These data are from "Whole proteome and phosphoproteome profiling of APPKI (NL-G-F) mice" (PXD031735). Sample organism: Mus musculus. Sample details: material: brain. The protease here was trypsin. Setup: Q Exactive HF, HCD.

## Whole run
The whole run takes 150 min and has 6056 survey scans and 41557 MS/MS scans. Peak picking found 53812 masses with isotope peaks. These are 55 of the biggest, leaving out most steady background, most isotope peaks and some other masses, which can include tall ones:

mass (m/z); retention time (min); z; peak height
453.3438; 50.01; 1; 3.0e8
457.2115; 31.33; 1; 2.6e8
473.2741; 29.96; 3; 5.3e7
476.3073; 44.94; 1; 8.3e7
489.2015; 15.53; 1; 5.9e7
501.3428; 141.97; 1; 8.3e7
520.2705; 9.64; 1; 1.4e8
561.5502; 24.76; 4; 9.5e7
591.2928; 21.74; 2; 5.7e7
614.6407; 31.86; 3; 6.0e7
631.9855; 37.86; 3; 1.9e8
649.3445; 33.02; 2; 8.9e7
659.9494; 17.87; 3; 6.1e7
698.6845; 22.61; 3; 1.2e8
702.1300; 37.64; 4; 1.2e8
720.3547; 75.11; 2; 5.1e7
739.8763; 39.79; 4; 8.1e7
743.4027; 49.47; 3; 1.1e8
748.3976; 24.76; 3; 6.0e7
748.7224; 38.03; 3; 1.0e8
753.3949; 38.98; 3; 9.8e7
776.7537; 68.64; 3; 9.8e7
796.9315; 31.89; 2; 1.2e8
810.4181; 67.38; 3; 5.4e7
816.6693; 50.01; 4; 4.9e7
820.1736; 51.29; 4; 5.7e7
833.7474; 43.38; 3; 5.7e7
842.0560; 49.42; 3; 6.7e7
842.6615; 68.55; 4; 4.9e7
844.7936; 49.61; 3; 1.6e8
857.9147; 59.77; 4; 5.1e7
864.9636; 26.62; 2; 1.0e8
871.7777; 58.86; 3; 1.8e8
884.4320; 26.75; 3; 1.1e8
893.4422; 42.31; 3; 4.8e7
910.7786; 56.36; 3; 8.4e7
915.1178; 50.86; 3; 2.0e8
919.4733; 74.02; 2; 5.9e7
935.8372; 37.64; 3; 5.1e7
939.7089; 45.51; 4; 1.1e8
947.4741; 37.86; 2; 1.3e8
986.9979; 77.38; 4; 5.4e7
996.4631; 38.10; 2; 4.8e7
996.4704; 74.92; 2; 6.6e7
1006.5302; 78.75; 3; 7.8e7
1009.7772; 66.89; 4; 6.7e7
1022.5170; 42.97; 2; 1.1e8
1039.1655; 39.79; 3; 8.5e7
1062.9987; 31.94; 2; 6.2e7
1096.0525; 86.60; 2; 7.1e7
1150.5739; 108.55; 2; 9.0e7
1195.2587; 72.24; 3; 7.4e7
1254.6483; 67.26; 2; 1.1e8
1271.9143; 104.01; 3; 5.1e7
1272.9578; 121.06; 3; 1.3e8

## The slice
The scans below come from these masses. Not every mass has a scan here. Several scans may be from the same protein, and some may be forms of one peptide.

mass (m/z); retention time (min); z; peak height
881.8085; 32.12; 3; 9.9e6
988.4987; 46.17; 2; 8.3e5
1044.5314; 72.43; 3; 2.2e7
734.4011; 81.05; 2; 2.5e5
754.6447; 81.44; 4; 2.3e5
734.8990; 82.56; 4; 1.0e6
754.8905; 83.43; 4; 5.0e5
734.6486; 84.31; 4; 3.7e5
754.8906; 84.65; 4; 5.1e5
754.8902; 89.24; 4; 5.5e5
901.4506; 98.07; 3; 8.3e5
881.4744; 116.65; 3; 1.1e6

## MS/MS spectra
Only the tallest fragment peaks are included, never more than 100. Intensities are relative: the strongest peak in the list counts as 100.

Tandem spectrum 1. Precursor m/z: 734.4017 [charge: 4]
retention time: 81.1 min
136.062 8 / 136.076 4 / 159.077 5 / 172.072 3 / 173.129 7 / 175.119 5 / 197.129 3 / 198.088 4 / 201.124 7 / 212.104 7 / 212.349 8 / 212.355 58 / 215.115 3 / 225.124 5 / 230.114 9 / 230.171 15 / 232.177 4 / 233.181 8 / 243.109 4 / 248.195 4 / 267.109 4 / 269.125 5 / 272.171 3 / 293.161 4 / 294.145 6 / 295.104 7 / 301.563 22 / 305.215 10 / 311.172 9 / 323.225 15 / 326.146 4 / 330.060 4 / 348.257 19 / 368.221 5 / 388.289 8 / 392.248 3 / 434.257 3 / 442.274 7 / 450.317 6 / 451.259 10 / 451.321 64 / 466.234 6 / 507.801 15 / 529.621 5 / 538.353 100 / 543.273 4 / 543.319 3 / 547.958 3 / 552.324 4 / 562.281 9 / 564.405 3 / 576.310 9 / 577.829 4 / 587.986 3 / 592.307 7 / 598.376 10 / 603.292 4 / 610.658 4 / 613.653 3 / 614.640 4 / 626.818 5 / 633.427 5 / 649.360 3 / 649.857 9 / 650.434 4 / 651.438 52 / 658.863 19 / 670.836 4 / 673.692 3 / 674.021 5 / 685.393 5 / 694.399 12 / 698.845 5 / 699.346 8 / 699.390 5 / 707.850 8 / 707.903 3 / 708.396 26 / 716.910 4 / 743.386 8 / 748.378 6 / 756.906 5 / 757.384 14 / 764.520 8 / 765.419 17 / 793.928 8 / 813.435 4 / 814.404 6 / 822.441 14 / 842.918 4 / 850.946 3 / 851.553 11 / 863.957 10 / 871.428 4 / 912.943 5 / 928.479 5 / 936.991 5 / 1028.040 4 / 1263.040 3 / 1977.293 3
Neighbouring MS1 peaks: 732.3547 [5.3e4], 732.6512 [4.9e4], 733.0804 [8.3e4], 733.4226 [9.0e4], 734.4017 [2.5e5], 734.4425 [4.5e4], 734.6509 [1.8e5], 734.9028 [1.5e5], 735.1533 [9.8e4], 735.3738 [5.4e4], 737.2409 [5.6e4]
Leading candidate: [+304.2071]-HRHPS[+79.9663]LASSGVNGGTQLSILSK[+304.2071] (near certain, 99%)
Peak assignments: 159.077 [int AS]; 172.072 [int NG]; 173.129 [int LS-CO]; 201.124 [int LS]; 212.104 [int TQ-H2O]; 230.114 [int TQ]; 305.215 [intact tag]; 368.221 [b3++]; 442.274 [b1]; 451.259 [b5-H3PO4++]; 451.321 [y1]; 507.801 [b6-H3PO4++]; 538.353 [y2]; 543.273 [b12+++]; 543.319 [b7-H3PO4++]; 562.281 [b13+++]; 592.307 [b7++]; 598.376 [b2]; 626.818 [b8-H2O++]; 633.427 [y3-H2O]; 651.438 [y3]; 658.863 [b10-H3PO4++]; 698.845 [b10-H2O++]; 699.346 [b10-H2O++ isotope]; 707.850 [b10++]; 708.396 [b11-H3PO4++]; 748.378 [b11-H2O++]; 757.384 [b11++]; 764.520 [y4]; 765.419 [b12-H3PO4++]; 793.928 [b13-H3PO4++]; 814.404 [b12++]; 822.441 [b14-H3PO4++]; 842.918 [b13++]; 851.553 [y5]; 871.428 [b14++]; 912.943 [b15-H2O++]; 936.991 [b16-H3PO4++]

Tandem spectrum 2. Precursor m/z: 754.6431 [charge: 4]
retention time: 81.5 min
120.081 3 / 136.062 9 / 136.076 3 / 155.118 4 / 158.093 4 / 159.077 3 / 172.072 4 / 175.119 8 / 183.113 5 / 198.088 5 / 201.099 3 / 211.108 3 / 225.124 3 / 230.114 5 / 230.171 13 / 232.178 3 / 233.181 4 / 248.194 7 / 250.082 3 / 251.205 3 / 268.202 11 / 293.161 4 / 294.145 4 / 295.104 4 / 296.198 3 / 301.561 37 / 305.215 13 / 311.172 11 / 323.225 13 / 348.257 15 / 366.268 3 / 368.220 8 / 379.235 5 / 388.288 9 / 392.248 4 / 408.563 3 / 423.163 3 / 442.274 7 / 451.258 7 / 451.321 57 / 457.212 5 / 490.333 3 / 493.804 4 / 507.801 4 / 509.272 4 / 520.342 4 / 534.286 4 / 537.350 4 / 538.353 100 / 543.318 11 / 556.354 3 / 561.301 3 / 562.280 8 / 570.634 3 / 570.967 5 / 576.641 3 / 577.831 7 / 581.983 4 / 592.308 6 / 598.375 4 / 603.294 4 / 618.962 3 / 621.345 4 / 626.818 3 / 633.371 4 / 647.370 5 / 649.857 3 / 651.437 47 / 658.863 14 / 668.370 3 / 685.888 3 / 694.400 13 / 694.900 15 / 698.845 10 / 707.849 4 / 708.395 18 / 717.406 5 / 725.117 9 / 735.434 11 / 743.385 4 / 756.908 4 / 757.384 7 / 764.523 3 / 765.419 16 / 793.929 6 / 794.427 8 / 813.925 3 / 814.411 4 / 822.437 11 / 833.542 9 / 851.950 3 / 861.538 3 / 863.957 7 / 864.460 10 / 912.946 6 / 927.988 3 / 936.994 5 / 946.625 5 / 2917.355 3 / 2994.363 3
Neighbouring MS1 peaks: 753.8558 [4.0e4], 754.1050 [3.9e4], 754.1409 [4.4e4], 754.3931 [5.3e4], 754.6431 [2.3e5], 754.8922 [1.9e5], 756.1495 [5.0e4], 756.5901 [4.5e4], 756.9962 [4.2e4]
Leading candidate: [+304.2071]-HRHPS[+79.9663]LASSGVNGGTQLS[+79.9663]ILSK[+304.2071] as its M+1 isotope (near certain, 98%)
Peak assignments: 159.077 [int AS]; 172.072 [int NG]; 230.114 [int TQ]; 305.215 [intact tag]; 368.220 [b3++]; 442.274 [b1]; 451.258 [b5-H3PO4++]; 451.321 [y1]; 507.801 [b6-H3PO4++]; 520.342 [y2-H2O]; 538.353 [y2]; 543.318 [b7-H3PO4++]; 562.280 [b13+++]; 577.831 [y7-H2O++]; 592.308 [b7++]; 598.375 [b2]; 626.818 [b8-H2O++]; 651.437 [y3]; 658.863 [b10-H3PO4++]; 698.845 [b10-H2O++]; 707.849 [b10++]; 708.395 [b11-H3PO4++]; 735.434 [b3]; 757.384 [b11++]; 764.523 [y4]; 765.419 [b12-H3PO4++]; 793.929 [b13-H3PO4++]; 794.427 [b13-H3PO4++ isotope]; 814.411 [b12++]; 822.437 [b14-H3PO4++]; 833.542 [y5-H3PO4]; 863.957 [y14-H2O++]; 864.460 [y14-H2O++ isotope]; 912.946 [b15-H2O++]; 936.994 [b16-H3PO4++]; 946.625 [y6-H3PO4]

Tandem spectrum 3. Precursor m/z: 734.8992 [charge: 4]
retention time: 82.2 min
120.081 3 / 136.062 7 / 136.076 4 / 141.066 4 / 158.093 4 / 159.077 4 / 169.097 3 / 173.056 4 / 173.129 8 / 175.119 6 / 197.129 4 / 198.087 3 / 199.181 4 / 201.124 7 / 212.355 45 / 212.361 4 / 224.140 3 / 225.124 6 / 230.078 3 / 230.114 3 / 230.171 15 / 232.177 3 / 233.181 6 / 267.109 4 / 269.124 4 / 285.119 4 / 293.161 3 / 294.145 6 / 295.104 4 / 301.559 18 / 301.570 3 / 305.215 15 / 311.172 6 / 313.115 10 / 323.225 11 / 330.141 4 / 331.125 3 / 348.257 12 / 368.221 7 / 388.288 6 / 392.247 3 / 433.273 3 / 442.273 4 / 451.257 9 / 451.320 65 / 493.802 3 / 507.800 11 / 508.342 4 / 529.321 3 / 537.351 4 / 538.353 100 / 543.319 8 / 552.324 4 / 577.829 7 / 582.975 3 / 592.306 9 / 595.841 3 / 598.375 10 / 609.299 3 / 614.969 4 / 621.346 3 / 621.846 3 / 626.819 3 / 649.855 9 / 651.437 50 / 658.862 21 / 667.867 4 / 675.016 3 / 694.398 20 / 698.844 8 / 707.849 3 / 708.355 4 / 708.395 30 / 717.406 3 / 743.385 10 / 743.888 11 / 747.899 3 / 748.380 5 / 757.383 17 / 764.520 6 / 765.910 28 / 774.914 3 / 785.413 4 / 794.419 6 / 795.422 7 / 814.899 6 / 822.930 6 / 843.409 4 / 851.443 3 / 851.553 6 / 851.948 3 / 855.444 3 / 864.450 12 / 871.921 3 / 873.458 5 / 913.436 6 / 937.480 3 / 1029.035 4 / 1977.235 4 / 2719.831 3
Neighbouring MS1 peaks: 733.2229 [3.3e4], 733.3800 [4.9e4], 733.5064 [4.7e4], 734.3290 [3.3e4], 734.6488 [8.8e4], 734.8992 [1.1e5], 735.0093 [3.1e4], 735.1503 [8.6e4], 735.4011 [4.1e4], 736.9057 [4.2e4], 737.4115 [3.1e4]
Leading candidate: [+304.2071]-HRHPSLASS[+79.9663]GVN[+0.9840]GGTQLSILSK[+304.2071] as its M+1 isotope (very likely, 90%)
Peak assignments: 141.066 [int AS-H2O]; 159.077 [int AS]; 173.056 [int N[+0.9840]G]; 173.129 [int SL-CO]; 201.124 [int SL]; 230.078 [int N[+0.9840]GG]; 230.114 [int TQ]; 305.215 [intact tag]; 331.125 [int N[+0.9840]GGT]; 368.221 [b3++]; 442.273 [b1]; 451.257 [b5-H2O++]; 451.320 [y1]; 507.800 [b6-H2O++]; 538.353 [y2]; 543.319 [b7-H2O++]; 552.324 [b7++]; 595.841 [b8++]; 598.375 [b2]; 651.437 [y3]; 658.862 [b10-H3PO4++]; 698.844 [b10-H2O++]; 707.849 [b10++]; 708.355 [b10++ isotope]; 708.395 [b11-H3PO4++]; 748.380 [b11-H2O++]; 757.383 [b11++]; 764.520 [y4]; 765.910 [b12-H3PO4++]; 794.419 [b13-H3PO4++]; 814.899 [b12++]; 822.930 [b14-H3PO4++]; 843.409 [b13++]; 851.553 [y5]; 864.450 [y14-H2O++]; 871.921 [b14++]; 873.458 [y14++]; 913.436 [b15-H2O++]; 937.480 [b16-H3PO4++]

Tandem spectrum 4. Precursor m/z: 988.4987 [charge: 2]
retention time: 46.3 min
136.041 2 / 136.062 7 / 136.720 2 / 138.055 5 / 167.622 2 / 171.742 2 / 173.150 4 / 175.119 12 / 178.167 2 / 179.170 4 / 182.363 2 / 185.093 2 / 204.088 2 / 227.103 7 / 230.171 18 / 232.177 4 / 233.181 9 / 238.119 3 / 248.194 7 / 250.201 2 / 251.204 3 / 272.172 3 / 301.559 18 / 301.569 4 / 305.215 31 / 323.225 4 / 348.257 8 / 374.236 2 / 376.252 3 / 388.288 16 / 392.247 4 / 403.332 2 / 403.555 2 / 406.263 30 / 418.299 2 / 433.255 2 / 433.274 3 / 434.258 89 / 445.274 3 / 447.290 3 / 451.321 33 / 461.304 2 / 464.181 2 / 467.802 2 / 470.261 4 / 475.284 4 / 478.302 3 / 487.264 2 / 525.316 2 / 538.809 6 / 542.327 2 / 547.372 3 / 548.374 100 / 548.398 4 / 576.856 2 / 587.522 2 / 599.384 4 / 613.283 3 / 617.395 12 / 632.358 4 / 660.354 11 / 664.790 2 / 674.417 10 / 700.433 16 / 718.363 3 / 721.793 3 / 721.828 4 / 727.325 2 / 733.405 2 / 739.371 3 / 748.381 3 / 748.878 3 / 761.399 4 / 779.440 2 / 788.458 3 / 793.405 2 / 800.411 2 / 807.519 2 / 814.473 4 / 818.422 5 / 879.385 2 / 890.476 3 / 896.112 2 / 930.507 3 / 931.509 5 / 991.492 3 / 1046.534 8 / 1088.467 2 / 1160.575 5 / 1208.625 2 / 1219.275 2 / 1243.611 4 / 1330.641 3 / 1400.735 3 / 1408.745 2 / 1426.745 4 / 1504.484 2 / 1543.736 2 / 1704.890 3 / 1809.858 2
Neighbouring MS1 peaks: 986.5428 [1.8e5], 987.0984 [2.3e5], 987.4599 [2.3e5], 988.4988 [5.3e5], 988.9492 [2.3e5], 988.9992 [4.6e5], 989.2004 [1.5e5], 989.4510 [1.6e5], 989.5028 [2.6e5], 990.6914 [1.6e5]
Leading candidate: [+304.2071]-EPETGLDNTS[+79.9663]PK[+304.2071] (near certain, 98%)
Peak assignments: 227.103 [int PE]; 305.215 [intact tag]; 406.263 [a1]; 434.258 [b1]; 451.321 [y1]; 548.374 [y2]; 613.283 [int PETGLD]; 617.395 [y3-H3PO4]; 632.358 [a3]; 660.354 [b3]; 733.405 [a4]; 761.399 [b4]; 800.411 [b5-H2O]; 818.422 [b5]; 931.509 [b6]; 1046.534 [b7]; 1160.575 [b8]; 1243.611 [b9-H2O]; 1330.641 [b10-H3PO4]

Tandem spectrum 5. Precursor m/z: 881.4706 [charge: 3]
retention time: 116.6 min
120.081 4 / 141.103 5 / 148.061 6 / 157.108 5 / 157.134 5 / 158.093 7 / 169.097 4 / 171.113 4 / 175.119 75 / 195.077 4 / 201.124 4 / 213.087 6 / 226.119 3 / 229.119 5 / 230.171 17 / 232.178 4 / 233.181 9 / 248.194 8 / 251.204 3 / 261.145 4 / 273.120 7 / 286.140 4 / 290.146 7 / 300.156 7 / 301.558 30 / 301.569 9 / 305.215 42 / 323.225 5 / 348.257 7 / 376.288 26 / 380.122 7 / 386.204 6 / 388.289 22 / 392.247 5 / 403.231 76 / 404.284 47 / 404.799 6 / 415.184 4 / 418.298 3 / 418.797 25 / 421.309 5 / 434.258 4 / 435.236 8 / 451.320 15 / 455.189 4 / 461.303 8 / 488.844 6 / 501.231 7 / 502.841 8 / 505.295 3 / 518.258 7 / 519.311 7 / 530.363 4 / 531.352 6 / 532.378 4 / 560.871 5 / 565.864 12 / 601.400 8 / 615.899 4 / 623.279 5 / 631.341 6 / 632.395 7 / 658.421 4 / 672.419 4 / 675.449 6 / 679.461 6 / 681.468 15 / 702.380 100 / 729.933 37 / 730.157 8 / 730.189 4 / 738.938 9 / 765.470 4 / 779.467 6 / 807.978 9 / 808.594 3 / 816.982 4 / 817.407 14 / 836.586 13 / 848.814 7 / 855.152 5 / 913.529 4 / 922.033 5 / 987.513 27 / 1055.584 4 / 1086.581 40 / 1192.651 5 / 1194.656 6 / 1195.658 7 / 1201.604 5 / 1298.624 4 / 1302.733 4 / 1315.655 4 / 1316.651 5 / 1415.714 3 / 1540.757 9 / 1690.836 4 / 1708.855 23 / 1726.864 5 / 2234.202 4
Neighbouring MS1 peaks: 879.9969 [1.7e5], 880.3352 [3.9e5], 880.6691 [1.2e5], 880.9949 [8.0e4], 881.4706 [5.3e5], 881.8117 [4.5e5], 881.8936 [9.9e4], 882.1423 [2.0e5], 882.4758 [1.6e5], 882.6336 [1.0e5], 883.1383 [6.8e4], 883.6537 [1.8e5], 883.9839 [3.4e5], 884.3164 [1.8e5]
Leading candidate: [+304.2071]-VK[+304.2071]PAGS[+79.9663]VNDVGLDALDLDR (near certain, 99%)
Peak assignments: 141.103 [int PA-CO]; 157.108 [y1-H2O]; 158.093 [y1-NH3]; 169.097 [int PA]; 171.113 [int GL]; 175.119 [y1]; 201.124 [int LD-CO]; 226.119 [int PAG]; 229.119 [int LD]; 273.120 [y2-NH3]; 286.140 [int GLD]; 290.146 [y2]; 300.156 [int LDA]; 305.215 [intact tag]; 376.288 [a1]; 386.204 [y3-NH3]; 403.231 [y3]; 404.284 [b1]; 415.184 [int DALD]; 418.797 [b2++]; 501.231 [y4-NH3]; 502.841 [b4++]; 518.258 [y4]; 530.363 [int K[+304.2071]P]; 531.352 [b5++]; 565.864 [b6-H3PO4++]; 601.400 [int K[+304.2071]PA]; 631.341 [y5]; 658.421 [int K[+304.2071]PAG]; 672.419 [b8-H3PO4++]; 702.380 [y6]; 729.933 [b9-H3PO4++]; 779.467 [b10-H3PO4++]; 807.978 [b11-H3PO4++]; 808.594 [a2]; 817.407 [y7]; 836.586 [b2]; 848.814 [p-H3PO4+++]; 922.033 [b13-H3PO4++]; 987.513 [y9]; 1086.581 [y10]; 1201.604 [y11]; 1298.624 [y12-NH3]; 1315.655 [y12]; 1316.651 [y12 isotope]; 1540.757 [y15-H3PO4]; 1708.855 [y17-H3PO4]

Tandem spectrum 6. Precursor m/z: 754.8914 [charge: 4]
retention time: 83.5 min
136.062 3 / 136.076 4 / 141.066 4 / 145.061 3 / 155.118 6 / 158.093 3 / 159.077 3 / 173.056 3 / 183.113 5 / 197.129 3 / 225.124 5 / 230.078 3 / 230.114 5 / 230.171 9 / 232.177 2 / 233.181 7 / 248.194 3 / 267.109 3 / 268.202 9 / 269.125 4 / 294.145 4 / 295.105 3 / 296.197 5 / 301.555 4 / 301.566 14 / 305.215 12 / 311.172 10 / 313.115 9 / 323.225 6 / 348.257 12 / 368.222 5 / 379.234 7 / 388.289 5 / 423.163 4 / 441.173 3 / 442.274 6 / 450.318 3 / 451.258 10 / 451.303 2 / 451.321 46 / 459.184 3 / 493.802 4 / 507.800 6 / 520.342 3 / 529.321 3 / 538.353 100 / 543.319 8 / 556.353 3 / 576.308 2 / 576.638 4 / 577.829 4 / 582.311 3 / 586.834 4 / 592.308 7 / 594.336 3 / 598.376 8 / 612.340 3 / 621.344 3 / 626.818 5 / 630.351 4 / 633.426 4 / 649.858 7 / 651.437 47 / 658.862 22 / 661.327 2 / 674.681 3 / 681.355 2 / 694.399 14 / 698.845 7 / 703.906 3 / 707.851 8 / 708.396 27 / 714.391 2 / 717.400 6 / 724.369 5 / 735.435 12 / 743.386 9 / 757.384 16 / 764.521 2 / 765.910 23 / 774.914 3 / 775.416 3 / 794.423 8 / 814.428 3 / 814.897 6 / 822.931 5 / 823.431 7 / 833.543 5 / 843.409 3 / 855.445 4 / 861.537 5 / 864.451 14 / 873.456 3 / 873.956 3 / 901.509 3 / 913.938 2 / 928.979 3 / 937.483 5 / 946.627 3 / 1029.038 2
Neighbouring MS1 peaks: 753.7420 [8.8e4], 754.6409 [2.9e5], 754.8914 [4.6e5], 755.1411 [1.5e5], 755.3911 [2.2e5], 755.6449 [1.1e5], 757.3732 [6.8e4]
Leading candidate: [+304.2071]-HRHPSLAS[+79.9663]SGVN[+0.9840]GGTQLS[+79.9663]ILSK[+304.2071] as its M+1 isotope (very likely, 90%)
Peak assignments: 141.066 [int GT-H2O]; 145.061 [int SG]; 159.077 [int GT]; 173.056 [int N[+0.9840]G]; 230.078 [int N[+0.9840]GG]; 230.114 [int TQ]; 305.215 [intact tag]; 368.222 [b3++]; 442.274 [b1]; 451.258 [b5-H2O++]; 451.321 [y1]; 507.800 [b6-H2O++]; 520.342 [y2-H2O]; 538.353 [y2]; 543.319 [b7-H2O++]; 577.829 [y7-H2O++]; 586.834 [y7++]; 598.376 [b2]; 626.818 [b8-H2O++]; 630.351 [b9-H3PO4++]; 633.426 [y3-H2O]; 651.437 [y3]; 658.862 [b10-H3PO4++]; 698.845 [b10-H2O++]; 707.851 [b10++]; 708.396 [b11-H3PO4++]; 735.435 [b3]; 743.386 [y11-NH3++]; 757.384 [b11++]; 764.521 [y4]; 765.910 [b12-H3PO4++]; 794.423 [b13-H3PO4++]; 814.897 [b12++]; 822.931 [b14-H3PO4++]; 823.431 [b14-H3PO4++ isotope]; 833.543 [y5-H3PO4]; 843.409 [b13++]; 864.451 [y14-H2O++]; 873.456 [y14++]; 873.956 [y14++ isotope]; 901.509 [b5-H2O]; 913.938 [b15-NH3++]; 937.483 [b16-H3PO4++]; 946.627 [y6-H3PO4]

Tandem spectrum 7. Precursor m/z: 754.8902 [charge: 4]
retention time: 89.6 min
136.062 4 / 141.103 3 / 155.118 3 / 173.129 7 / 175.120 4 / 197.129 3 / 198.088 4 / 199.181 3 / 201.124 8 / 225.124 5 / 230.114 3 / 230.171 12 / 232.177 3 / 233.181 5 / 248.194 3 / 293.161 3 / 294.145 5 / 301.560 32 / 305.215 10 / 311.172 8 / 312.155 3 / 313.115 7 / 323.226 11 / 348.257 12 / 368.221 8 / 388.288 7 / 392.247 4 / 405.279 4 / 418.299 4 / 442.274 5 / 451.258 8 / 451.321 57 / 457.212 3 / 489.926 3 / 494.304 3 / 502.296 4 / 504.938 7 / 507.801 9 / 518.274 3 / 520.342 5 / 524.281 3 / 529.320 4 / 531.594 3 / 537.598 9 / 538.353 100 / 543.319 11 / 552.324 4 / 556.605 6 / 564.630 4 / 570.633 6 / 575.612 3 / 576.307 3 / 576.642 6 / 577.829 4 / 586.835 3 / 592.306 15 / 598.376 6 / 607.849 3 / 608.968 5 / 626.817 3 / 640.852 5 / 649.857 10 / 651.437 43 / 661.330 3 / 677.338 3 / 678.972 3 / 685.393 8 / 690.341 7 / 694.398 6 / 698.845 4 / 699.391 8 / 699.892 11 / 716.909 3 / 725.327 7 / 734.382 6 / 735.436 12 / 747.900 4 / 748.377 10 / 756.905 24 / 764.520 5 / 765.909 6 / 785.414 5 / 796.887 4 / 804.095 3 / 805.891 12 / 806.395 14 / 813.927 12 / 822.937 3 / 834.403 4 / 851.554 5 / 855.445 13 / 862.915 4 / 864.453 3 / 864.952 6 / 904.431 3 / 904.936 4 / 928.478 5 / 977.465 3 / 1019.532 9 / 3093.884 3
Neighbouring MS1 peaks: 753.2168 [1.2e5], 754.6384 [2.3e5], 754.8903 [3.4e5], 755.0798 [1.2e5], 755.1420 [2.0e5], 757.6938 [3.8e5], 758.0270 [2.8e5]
Leading candidate: [+304.2071]-HRHPS[+79.9663]LAS[+79.9663]SGVN[+0.9840]GGTQLSILSK[+304.2071] as its M+1 isotope (very likely, 90%)
Peak assignments: 173.129 [int LS-CO]; 201.124 [int LS]; 230.114 [int TQ]; 305.215 [intact tag]; 368.221 [b3++]; 442.274 [b1]; 451.258 [b5-H3PO4++]; 451.321 [y1]; 507.801 [b6-H3PO4++]; 520.342 [y2-H2O]; 538.353 [y2]; 543.319 [b7-H3PO4++]; 592.306 [b7++]; 598.376 [b2]; 626.817 [b8-H3PO4++]; 651.437 [y3]; 698.845 [b10-H3PO4++]; 735.436 [b3]; 748.377 [b11-H3PO4++]; 764.520 [y4]; 805.891 [b12-H3PO4++]; 806.395 [b12-H3PO4++ isotope]; 834.403 [b13-H3PO4++]; 851.554 [y5]; 862.915 [b14-H3PO4++]; 977.465 [b16-H3PO4++]

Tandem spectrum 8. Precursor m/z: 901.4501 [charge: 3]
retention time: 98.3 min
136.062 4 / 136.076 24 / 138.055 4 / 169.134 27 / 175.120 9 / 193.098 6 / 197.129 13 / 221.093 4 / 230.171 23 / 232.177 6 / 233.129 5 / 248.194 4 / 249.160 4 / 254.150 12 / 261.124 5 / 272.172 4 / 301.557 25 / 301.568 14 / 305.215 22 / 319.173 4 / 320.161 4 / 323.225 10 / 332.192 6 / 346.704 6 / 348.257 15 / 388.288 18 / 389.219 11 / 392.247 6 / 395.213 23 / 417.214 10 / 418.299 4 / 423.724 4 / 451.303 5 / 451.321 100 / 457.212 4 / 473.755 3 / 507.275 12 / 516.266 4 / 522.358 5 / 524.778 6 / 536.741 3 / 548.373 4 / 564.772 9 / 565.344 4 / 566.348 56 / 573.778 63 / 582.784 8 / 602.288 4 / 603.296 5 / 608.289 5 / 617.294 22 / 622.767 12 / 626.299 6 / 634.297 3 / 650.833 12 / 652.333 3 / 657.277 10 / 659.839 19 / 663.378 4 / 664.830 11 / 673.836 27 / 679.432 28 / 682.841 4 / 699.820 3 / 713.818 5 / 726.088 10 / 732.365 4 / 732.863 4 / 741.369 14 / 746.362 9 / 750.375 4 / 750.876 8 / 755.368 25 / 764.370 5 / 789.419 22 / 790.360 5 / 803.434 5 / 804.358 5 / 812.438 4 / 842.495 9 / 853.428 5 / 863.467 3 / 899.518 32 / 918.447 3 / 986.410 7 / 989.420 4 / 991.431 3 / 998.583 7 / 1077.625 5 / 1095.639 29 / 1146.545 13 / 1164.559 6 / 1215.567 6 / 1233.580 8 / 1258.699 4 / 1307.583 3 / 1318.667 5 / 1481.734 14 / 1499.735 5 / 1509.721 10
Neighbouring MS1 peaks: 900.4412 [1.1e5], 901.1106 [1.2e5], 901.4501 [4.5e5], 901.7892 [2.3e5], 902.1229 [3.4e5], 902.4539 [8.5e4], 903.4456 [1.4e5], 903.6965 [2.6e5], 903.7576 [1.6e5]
Leading candidate: [+304.2071]-SDRGS[+79.9663]GQGDSLYPVGYLDK[+304.2071] (near certain, 99%)
Peak assignments: 136.076 [Y immonium]; 169.134 [int PV-CO]; 193.098 [int GY-CO]; 197.129 [int PV]; 221.093 [int GY]; 233.129 [int YP-CO]; 254.150 [int PVG]; 261.124 [int YP]; 305.215 [intact tag]; 320.161 [int VGY]; 332.192 [b3++]; 392.247 [b1]; 395.213 [b5-H3PO4++]; 417.214 [int YPVG]; 423.724 [b6-H3PO4++]; 451.321 [y1]; 507.275 [b2]; 516.266 [b8-H3PO4++]; 536.741 [b7++]; 566.348 [y2]; 573.778 [b9-H3PO4++]; 617.294 [b10-H3PO4++]; 622.767 [b9++]; 657.277 [b10-H2O++]; 663.378 [b3]; 673.836 [b11-H3PO4++]; 679.432 [y3]; 713.818 [b11-H2O++]; 755.368 [b12-H3PO4++]; 789.419 [b5-H3PO4]; 804.358 [b12++]; 842.495 [y4]; 853.428 [b14-H3PO4++]; 899.518 [y5]; 998.583 [y6]; 1077.625 [y7-H2O]; 1095.639 [y7]; 1146.545 [b9-H3PO4]; 1233.580 [b10-H3PO4]; 1258.699 [y8]; 1509.721 [b12-H3PO4]

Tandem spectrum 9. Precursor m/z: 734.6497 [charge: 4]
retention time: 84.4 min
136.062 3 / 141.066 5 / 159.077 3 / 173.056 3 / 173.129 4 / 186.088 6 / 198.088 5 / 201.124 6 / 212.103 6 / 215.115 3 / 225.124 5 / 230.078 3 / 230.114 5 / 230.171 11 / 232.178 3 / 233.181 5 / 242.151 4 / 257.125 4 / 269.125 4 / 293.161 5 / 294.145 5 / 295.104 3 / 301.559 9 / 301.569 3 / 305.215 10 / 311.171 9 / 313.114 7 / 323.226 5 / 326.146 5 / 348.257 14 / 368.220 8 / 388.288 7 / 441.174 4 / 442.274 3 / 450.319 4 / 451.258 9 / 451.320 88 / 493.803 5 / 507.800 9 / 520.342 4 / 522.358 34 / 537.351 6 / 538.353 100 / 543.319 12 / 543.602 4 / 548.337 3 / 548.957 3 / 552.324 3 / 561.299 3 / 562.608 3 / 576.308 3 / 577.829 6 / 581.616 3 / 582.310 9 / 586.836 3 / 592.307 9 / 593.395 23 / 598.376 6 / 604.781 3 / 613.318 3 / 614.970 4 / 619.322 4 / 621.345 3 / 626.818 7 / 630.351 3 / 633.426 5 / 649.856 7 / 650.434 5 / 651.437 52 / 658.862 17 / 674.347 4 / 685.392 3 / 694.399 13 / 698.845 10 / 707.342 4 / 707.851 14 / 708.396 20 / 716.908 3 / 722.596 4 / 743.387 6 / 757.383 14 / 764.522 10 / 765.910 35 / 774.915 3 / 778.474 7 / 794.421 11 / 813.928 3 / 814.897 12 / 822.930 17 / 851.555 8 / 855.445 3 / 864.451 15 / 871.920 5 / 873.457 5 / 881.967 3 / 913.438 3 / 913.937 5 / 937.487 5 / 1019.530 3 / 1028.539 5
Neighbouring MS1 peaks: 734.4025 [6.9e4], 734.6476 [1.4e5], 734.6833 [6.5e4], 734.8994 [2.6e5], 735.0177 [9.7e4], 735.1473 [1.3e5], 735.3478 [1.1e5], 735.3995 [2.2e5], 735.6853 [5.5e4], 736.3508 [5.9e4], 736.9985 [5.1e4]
Compared with scan 1, the neutral mass is about 0.99 Da heavier. Recurring here: that scan's b7++, b10++, b11++, y1, y2, y3, y4 and y5. Shifted by that mass, divided by the ion's charge: scan 1's b12++ to 814.897, b12+++ to 543.602, b13+++ to 562.608, b14++ to 871.920.
Leading candidate: [+304.2071]-HRHPS[+79.9663]LASSGVN[+0.9840]GGTQLSILSK[+304.2071] (very likely, 90%)
Peak assignments: 141.066 [int AS-H2O]; 159.077 [int AS]; 173.056 [int N[+0.9840]G]; 173.129 [int LS-CO]; 201.124 [int LS]; 212.103 [int TQ-H2O]; 230.078 [int N[+0.9840]GG]; 230.114 [int TQ]; 242.151 [int QL]; 305.215 [intact tag]; 368.220 [b3++]; 442.274 [b1]; 451.258 [b5-H3PO4++]; 451.320 [y1]; 507.800 [b6-H3PO4++]; 520.342 [y2-H2O]; 538.353 [y2]; 543.319 [b7-H3PO4++]; 543.602 [b12+++]; 562.608 [b13+++]; 581.616 [b14+++]; 586.836 [b8-H3PO4++]; 592.307 [b7++]; 598.376 [b2]; 626.818 [b8-H2O++]; 630.351 [b9-H3PO4++]; 633.426 [y3-H2O]; 651.437 [y3]; 658.862 [b10-H3PO4++]; 698.845 [b10-H2O++]; 707.851 [b10++]; 708.396 [b11-H3PO4++]; 757.383 [b11++]; 764.522 [y4]; 765.910 [b12-H3PO4++]; 794.421 [b13-H3PO4++]; 814.897 [b12++]; 822.930 [b14-H3PO4++]; 851.555 [y5]; 871.920 [b14++]; 873.457 [b15-H3PO4++]; 913.438 [b15-H2O++]; 913.937 [b15-NH3++]; 937.487 [b16-H3PO4++]

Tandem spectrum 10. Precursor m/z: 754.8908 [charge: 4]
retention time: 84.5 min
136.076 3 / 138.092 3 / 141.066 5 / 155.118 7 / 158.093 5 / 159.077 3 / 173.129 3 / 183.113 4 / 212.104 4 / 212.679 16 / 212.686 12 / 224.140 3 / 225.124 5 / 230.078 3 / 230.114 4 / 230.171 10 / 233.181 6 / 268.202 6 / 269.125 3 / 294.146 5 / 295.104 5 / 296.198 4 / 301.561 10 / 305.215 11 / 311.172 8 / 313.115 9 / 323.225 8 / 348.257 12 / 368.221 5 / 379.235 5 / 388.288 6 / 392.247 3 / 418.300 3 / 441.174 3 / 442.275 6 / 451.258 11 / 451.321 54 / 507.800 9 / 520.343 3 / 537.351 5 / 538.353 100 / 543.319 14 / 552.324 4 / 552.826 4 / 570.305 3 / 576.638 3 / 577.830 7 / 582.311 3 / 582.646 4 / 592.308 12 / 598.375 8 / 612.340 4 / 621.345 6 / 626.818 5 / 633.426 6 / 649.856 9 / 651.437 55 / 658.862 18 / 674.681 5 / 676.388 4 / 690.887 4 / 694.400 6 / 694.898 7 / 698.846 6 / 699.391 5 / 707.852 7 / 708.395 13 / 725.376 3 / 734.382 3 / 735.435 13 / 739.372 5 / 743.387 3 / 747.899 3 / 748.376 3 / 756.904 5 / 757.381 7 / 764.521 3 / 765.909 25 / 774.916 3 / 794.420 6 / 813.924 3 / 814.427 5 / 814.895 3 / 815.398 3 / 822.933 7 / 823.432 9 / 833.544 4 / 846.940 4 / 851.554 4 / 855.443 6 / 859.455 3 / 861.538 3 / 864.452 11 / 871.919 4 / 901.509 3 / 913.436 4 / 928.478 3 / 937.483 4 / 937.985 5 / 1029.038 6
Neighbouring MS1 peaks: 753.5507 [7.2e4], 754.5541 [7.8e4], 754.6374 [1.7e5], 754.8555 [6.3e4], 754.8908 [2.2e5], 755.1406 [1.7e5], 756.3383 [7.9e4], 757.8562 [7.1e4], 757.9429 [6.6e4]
Leading candidate: [+304.2071]-HRHPS[+79.9663]LASSGVN[+0.9840]GGT[+79.9663]QLSILSK[+304.2071] as its M+1 isotope (very likely, 90%)
Peak assignments: 141.066 [int AS-H2O]; 159.077 [int AS]; 230.078 [int N[+0.9840]GG]; 305.215 [intact tag]; 368.221 [b3++]; 442.275 [b1]; 451.258 [b5-H3PO4++]; 451.321 [y1]; 507.800 [b6-H3PO4++]; 520.343 [y2-H2O]; 538.353 [y2]; 543.319 [b7-H3PO4++]; 592.308 [b7++]; 598.375 [b2]; 626.818 [b8-H2O++]; 633.426 [y3-H2O]; 651.437 [y3]; 658.862 [b10-H3PO4++]; 698.846 [b10-H2O++]; 707.852 [b10++]; 708.395 [b11-H3PO4++]; 735.435 [b3]; 743.387 [y11-NH3++]; 748.376 [b11-H2O++]; 757.381 [b11++]; 764.521 [y4]; 765.909 [b12-H3PO4++]; 794.420 [b13-H3PO4++]; 814.895 [b12++]; 815.398 [b12++ isotope]; 822.933 [b14-H3PO4++]; 823.432 [b14-H3PO4++ isotope]; 833.544 [y5-H2O]; 851.554 [y5]; 864.452 [y14-H2O++]; 871.919 [b14++]; 901.509 [b5-H3PO4]; 913.436 [b15-H3PO4++]

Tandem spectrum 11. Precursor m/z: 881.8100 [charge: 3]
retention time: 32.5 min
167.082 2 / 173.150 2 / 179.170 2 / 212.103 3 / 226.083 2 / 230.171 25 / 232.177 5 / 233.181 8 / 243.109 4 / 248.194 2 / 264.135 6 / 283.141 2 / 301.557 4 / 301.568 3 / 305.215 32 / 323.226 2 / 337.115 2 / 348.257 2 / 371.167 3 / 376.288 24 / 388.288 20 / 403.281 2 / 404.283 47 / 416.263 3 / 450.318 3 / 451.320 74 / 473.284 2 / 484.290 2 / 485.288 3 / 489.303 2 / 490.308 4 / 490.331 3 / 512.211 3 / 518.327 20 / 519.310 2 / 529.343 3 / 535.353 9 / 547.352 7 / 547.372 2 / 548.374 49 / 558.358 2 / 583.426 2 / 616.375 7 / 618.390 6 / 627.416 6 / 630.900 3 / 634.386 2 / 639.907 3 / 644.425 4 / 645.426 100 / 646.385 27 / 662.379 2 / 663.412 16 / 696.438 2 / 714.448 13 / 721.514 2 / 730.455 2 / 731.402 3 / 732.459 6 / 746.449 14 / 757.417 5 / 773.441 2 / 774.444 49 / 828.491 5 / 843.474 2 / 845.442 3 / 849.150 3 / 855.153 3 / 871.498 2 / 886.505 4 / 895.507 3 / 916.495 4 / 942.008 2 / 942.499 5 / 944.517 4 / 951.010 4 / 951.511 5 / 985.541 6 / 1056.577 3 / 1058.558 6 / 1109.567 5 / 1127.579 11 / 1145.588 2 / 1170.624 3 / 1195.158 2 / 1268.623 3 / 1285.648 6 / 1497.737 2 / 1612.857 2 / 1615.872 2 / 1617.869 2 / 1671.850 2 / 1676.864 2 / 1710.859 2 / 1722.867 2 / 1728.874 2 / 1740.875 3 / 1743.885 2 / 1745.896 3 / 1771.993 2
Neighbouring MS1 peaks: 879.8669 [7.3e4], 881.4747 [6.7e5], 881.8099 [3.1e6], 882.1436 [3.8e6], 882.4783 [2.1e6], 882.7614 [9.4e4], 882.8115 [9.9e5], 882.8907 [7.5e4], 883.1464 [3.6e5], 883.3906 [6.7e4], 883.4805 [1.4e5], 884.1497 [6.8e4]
Leading candidate: [+304.2071]-VNQQPNANDK[+304.2071]NS[+79.9663]PPK[+304.2071] (near certain, 99%)
Peak assignments: 212.103 [int PN]; 243.109 [int NQ]; 283.141 [int PNA]; 305.215 [intact tag]; 371.167 [int NQQ]; 376.288 [a1]; 404.283 [b1]; 451.320 [y1]; 490.331 [a2]; 512.211 [int PNAND]; 518.327 [b2]; 547.352 [int K[+304.2071]N]; 548.374 [y2]; 618.390 [a3]; 627.416 [y3-H2O]; 630.900 [y6-H3PO4++]; 645.426 [y3]; 646.385 [b3]; 662.379 [int NDK[+304.2071]]; 714.448 [y4-H3PO4]; 746.449 [a4]; 757.417 [b4-NH3]; 774.444 [b4]; 828.491 [y5-H3PO4]; 849.150 [p-H3PO4+++]; 871.498 [b5]; 886.505 [y11-H3PO4++]; 916.495 [b11++]; 944.517 [int PNANDK[+304.2071]]; 951.010 [b12-H3PO4++]; 951.511 [b12-H3PO4++ isotope]; 985.541 [b6]; 1056.577 [b7]; 1170.624 [b8]; 1268.623 [b9-NH3]; 1285.648 [b9]; 1771.993 [y11-H3PO4]

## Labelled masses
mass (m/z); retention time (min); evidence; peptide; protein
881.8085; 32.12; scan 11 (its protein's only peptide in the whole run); [+304.2071]-VNQQPNANDK[+304.2071]NS[+79.9663]PPK[+304.2071]; Usp14 (rests on one peptide)
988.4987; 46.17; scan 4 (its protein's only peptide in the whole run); [+304.2071]-EPETGLDNTS[+79.9663]PK[+304.2071]; Gak (rests on one peptide)
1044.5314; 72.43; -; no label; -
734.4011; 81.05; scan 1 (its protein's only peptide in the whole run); [+304.2071]-HRHPS[+79.9663]LASSGVNGGTQLSILSK[+304.2071]; Adcyap1r1 (rests on one peptide)
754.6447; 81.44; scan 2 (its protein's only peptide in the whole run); [+304.2071]-HRHPS[+79.9663]LASSGVNGGTQLS[+79.9663]ILSK[+304.2071] as its M+1 isotope; Adcyap1r1 (rests on one peptide)
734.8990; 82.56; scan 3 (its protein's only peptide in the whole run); [+304.2071]-HRHPSLASS[+79.9663]GVN[+0.9840]GGTQLSILSK[+304.2071] as its M+1 isotope; Adcyap1r1 (rests on one peptide)
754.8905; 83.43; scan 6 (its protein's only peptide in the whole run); [+304.2071]-HRHPSLAS[+79.9663]SGVN[+0.9840]GGTQLS[+79.9663]ILSK[+304.2071] as its M+1 isotope; Adcyap1r1 (rests on one peptide)
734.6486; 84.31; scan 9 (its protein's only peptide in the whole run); [+304.2071]-HRHPS[+79.9663]LASSGVN[+0.9840]GGTQLSILSK[+304.2071]; Adcyap1r1 (rests on one peptide)
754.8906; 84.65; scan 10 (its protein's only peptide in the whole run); [+304.2071]-HRHPS[+79.9663]LASSGVN[+0.9840]GGT[+79.9663]QLSILSK[+304.2071] as its M+1 isotope; Adcyap1r1 (rests on one peptide)
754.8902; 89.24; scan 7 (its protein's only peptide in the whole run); [+304.2071]-HRHPS[+79.9663]LAS[+79.9663]SGVN[+0.9840]GGTQLSILSK[+304.2071] as its M+1 isotope; Adcyap1r1 (rests on one peptide)
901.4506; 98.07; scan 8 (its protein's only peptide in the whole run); [+304.2071]-SDRGS[+79.9663]GQGDSLYPVGYLDK[+304.2071]; Emc4 (rests on one peptide)
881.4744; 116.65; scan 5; [+304.2071]-VK[+304.2071]PAGS[+79.9663]VNDVGLDALDLDR; Evl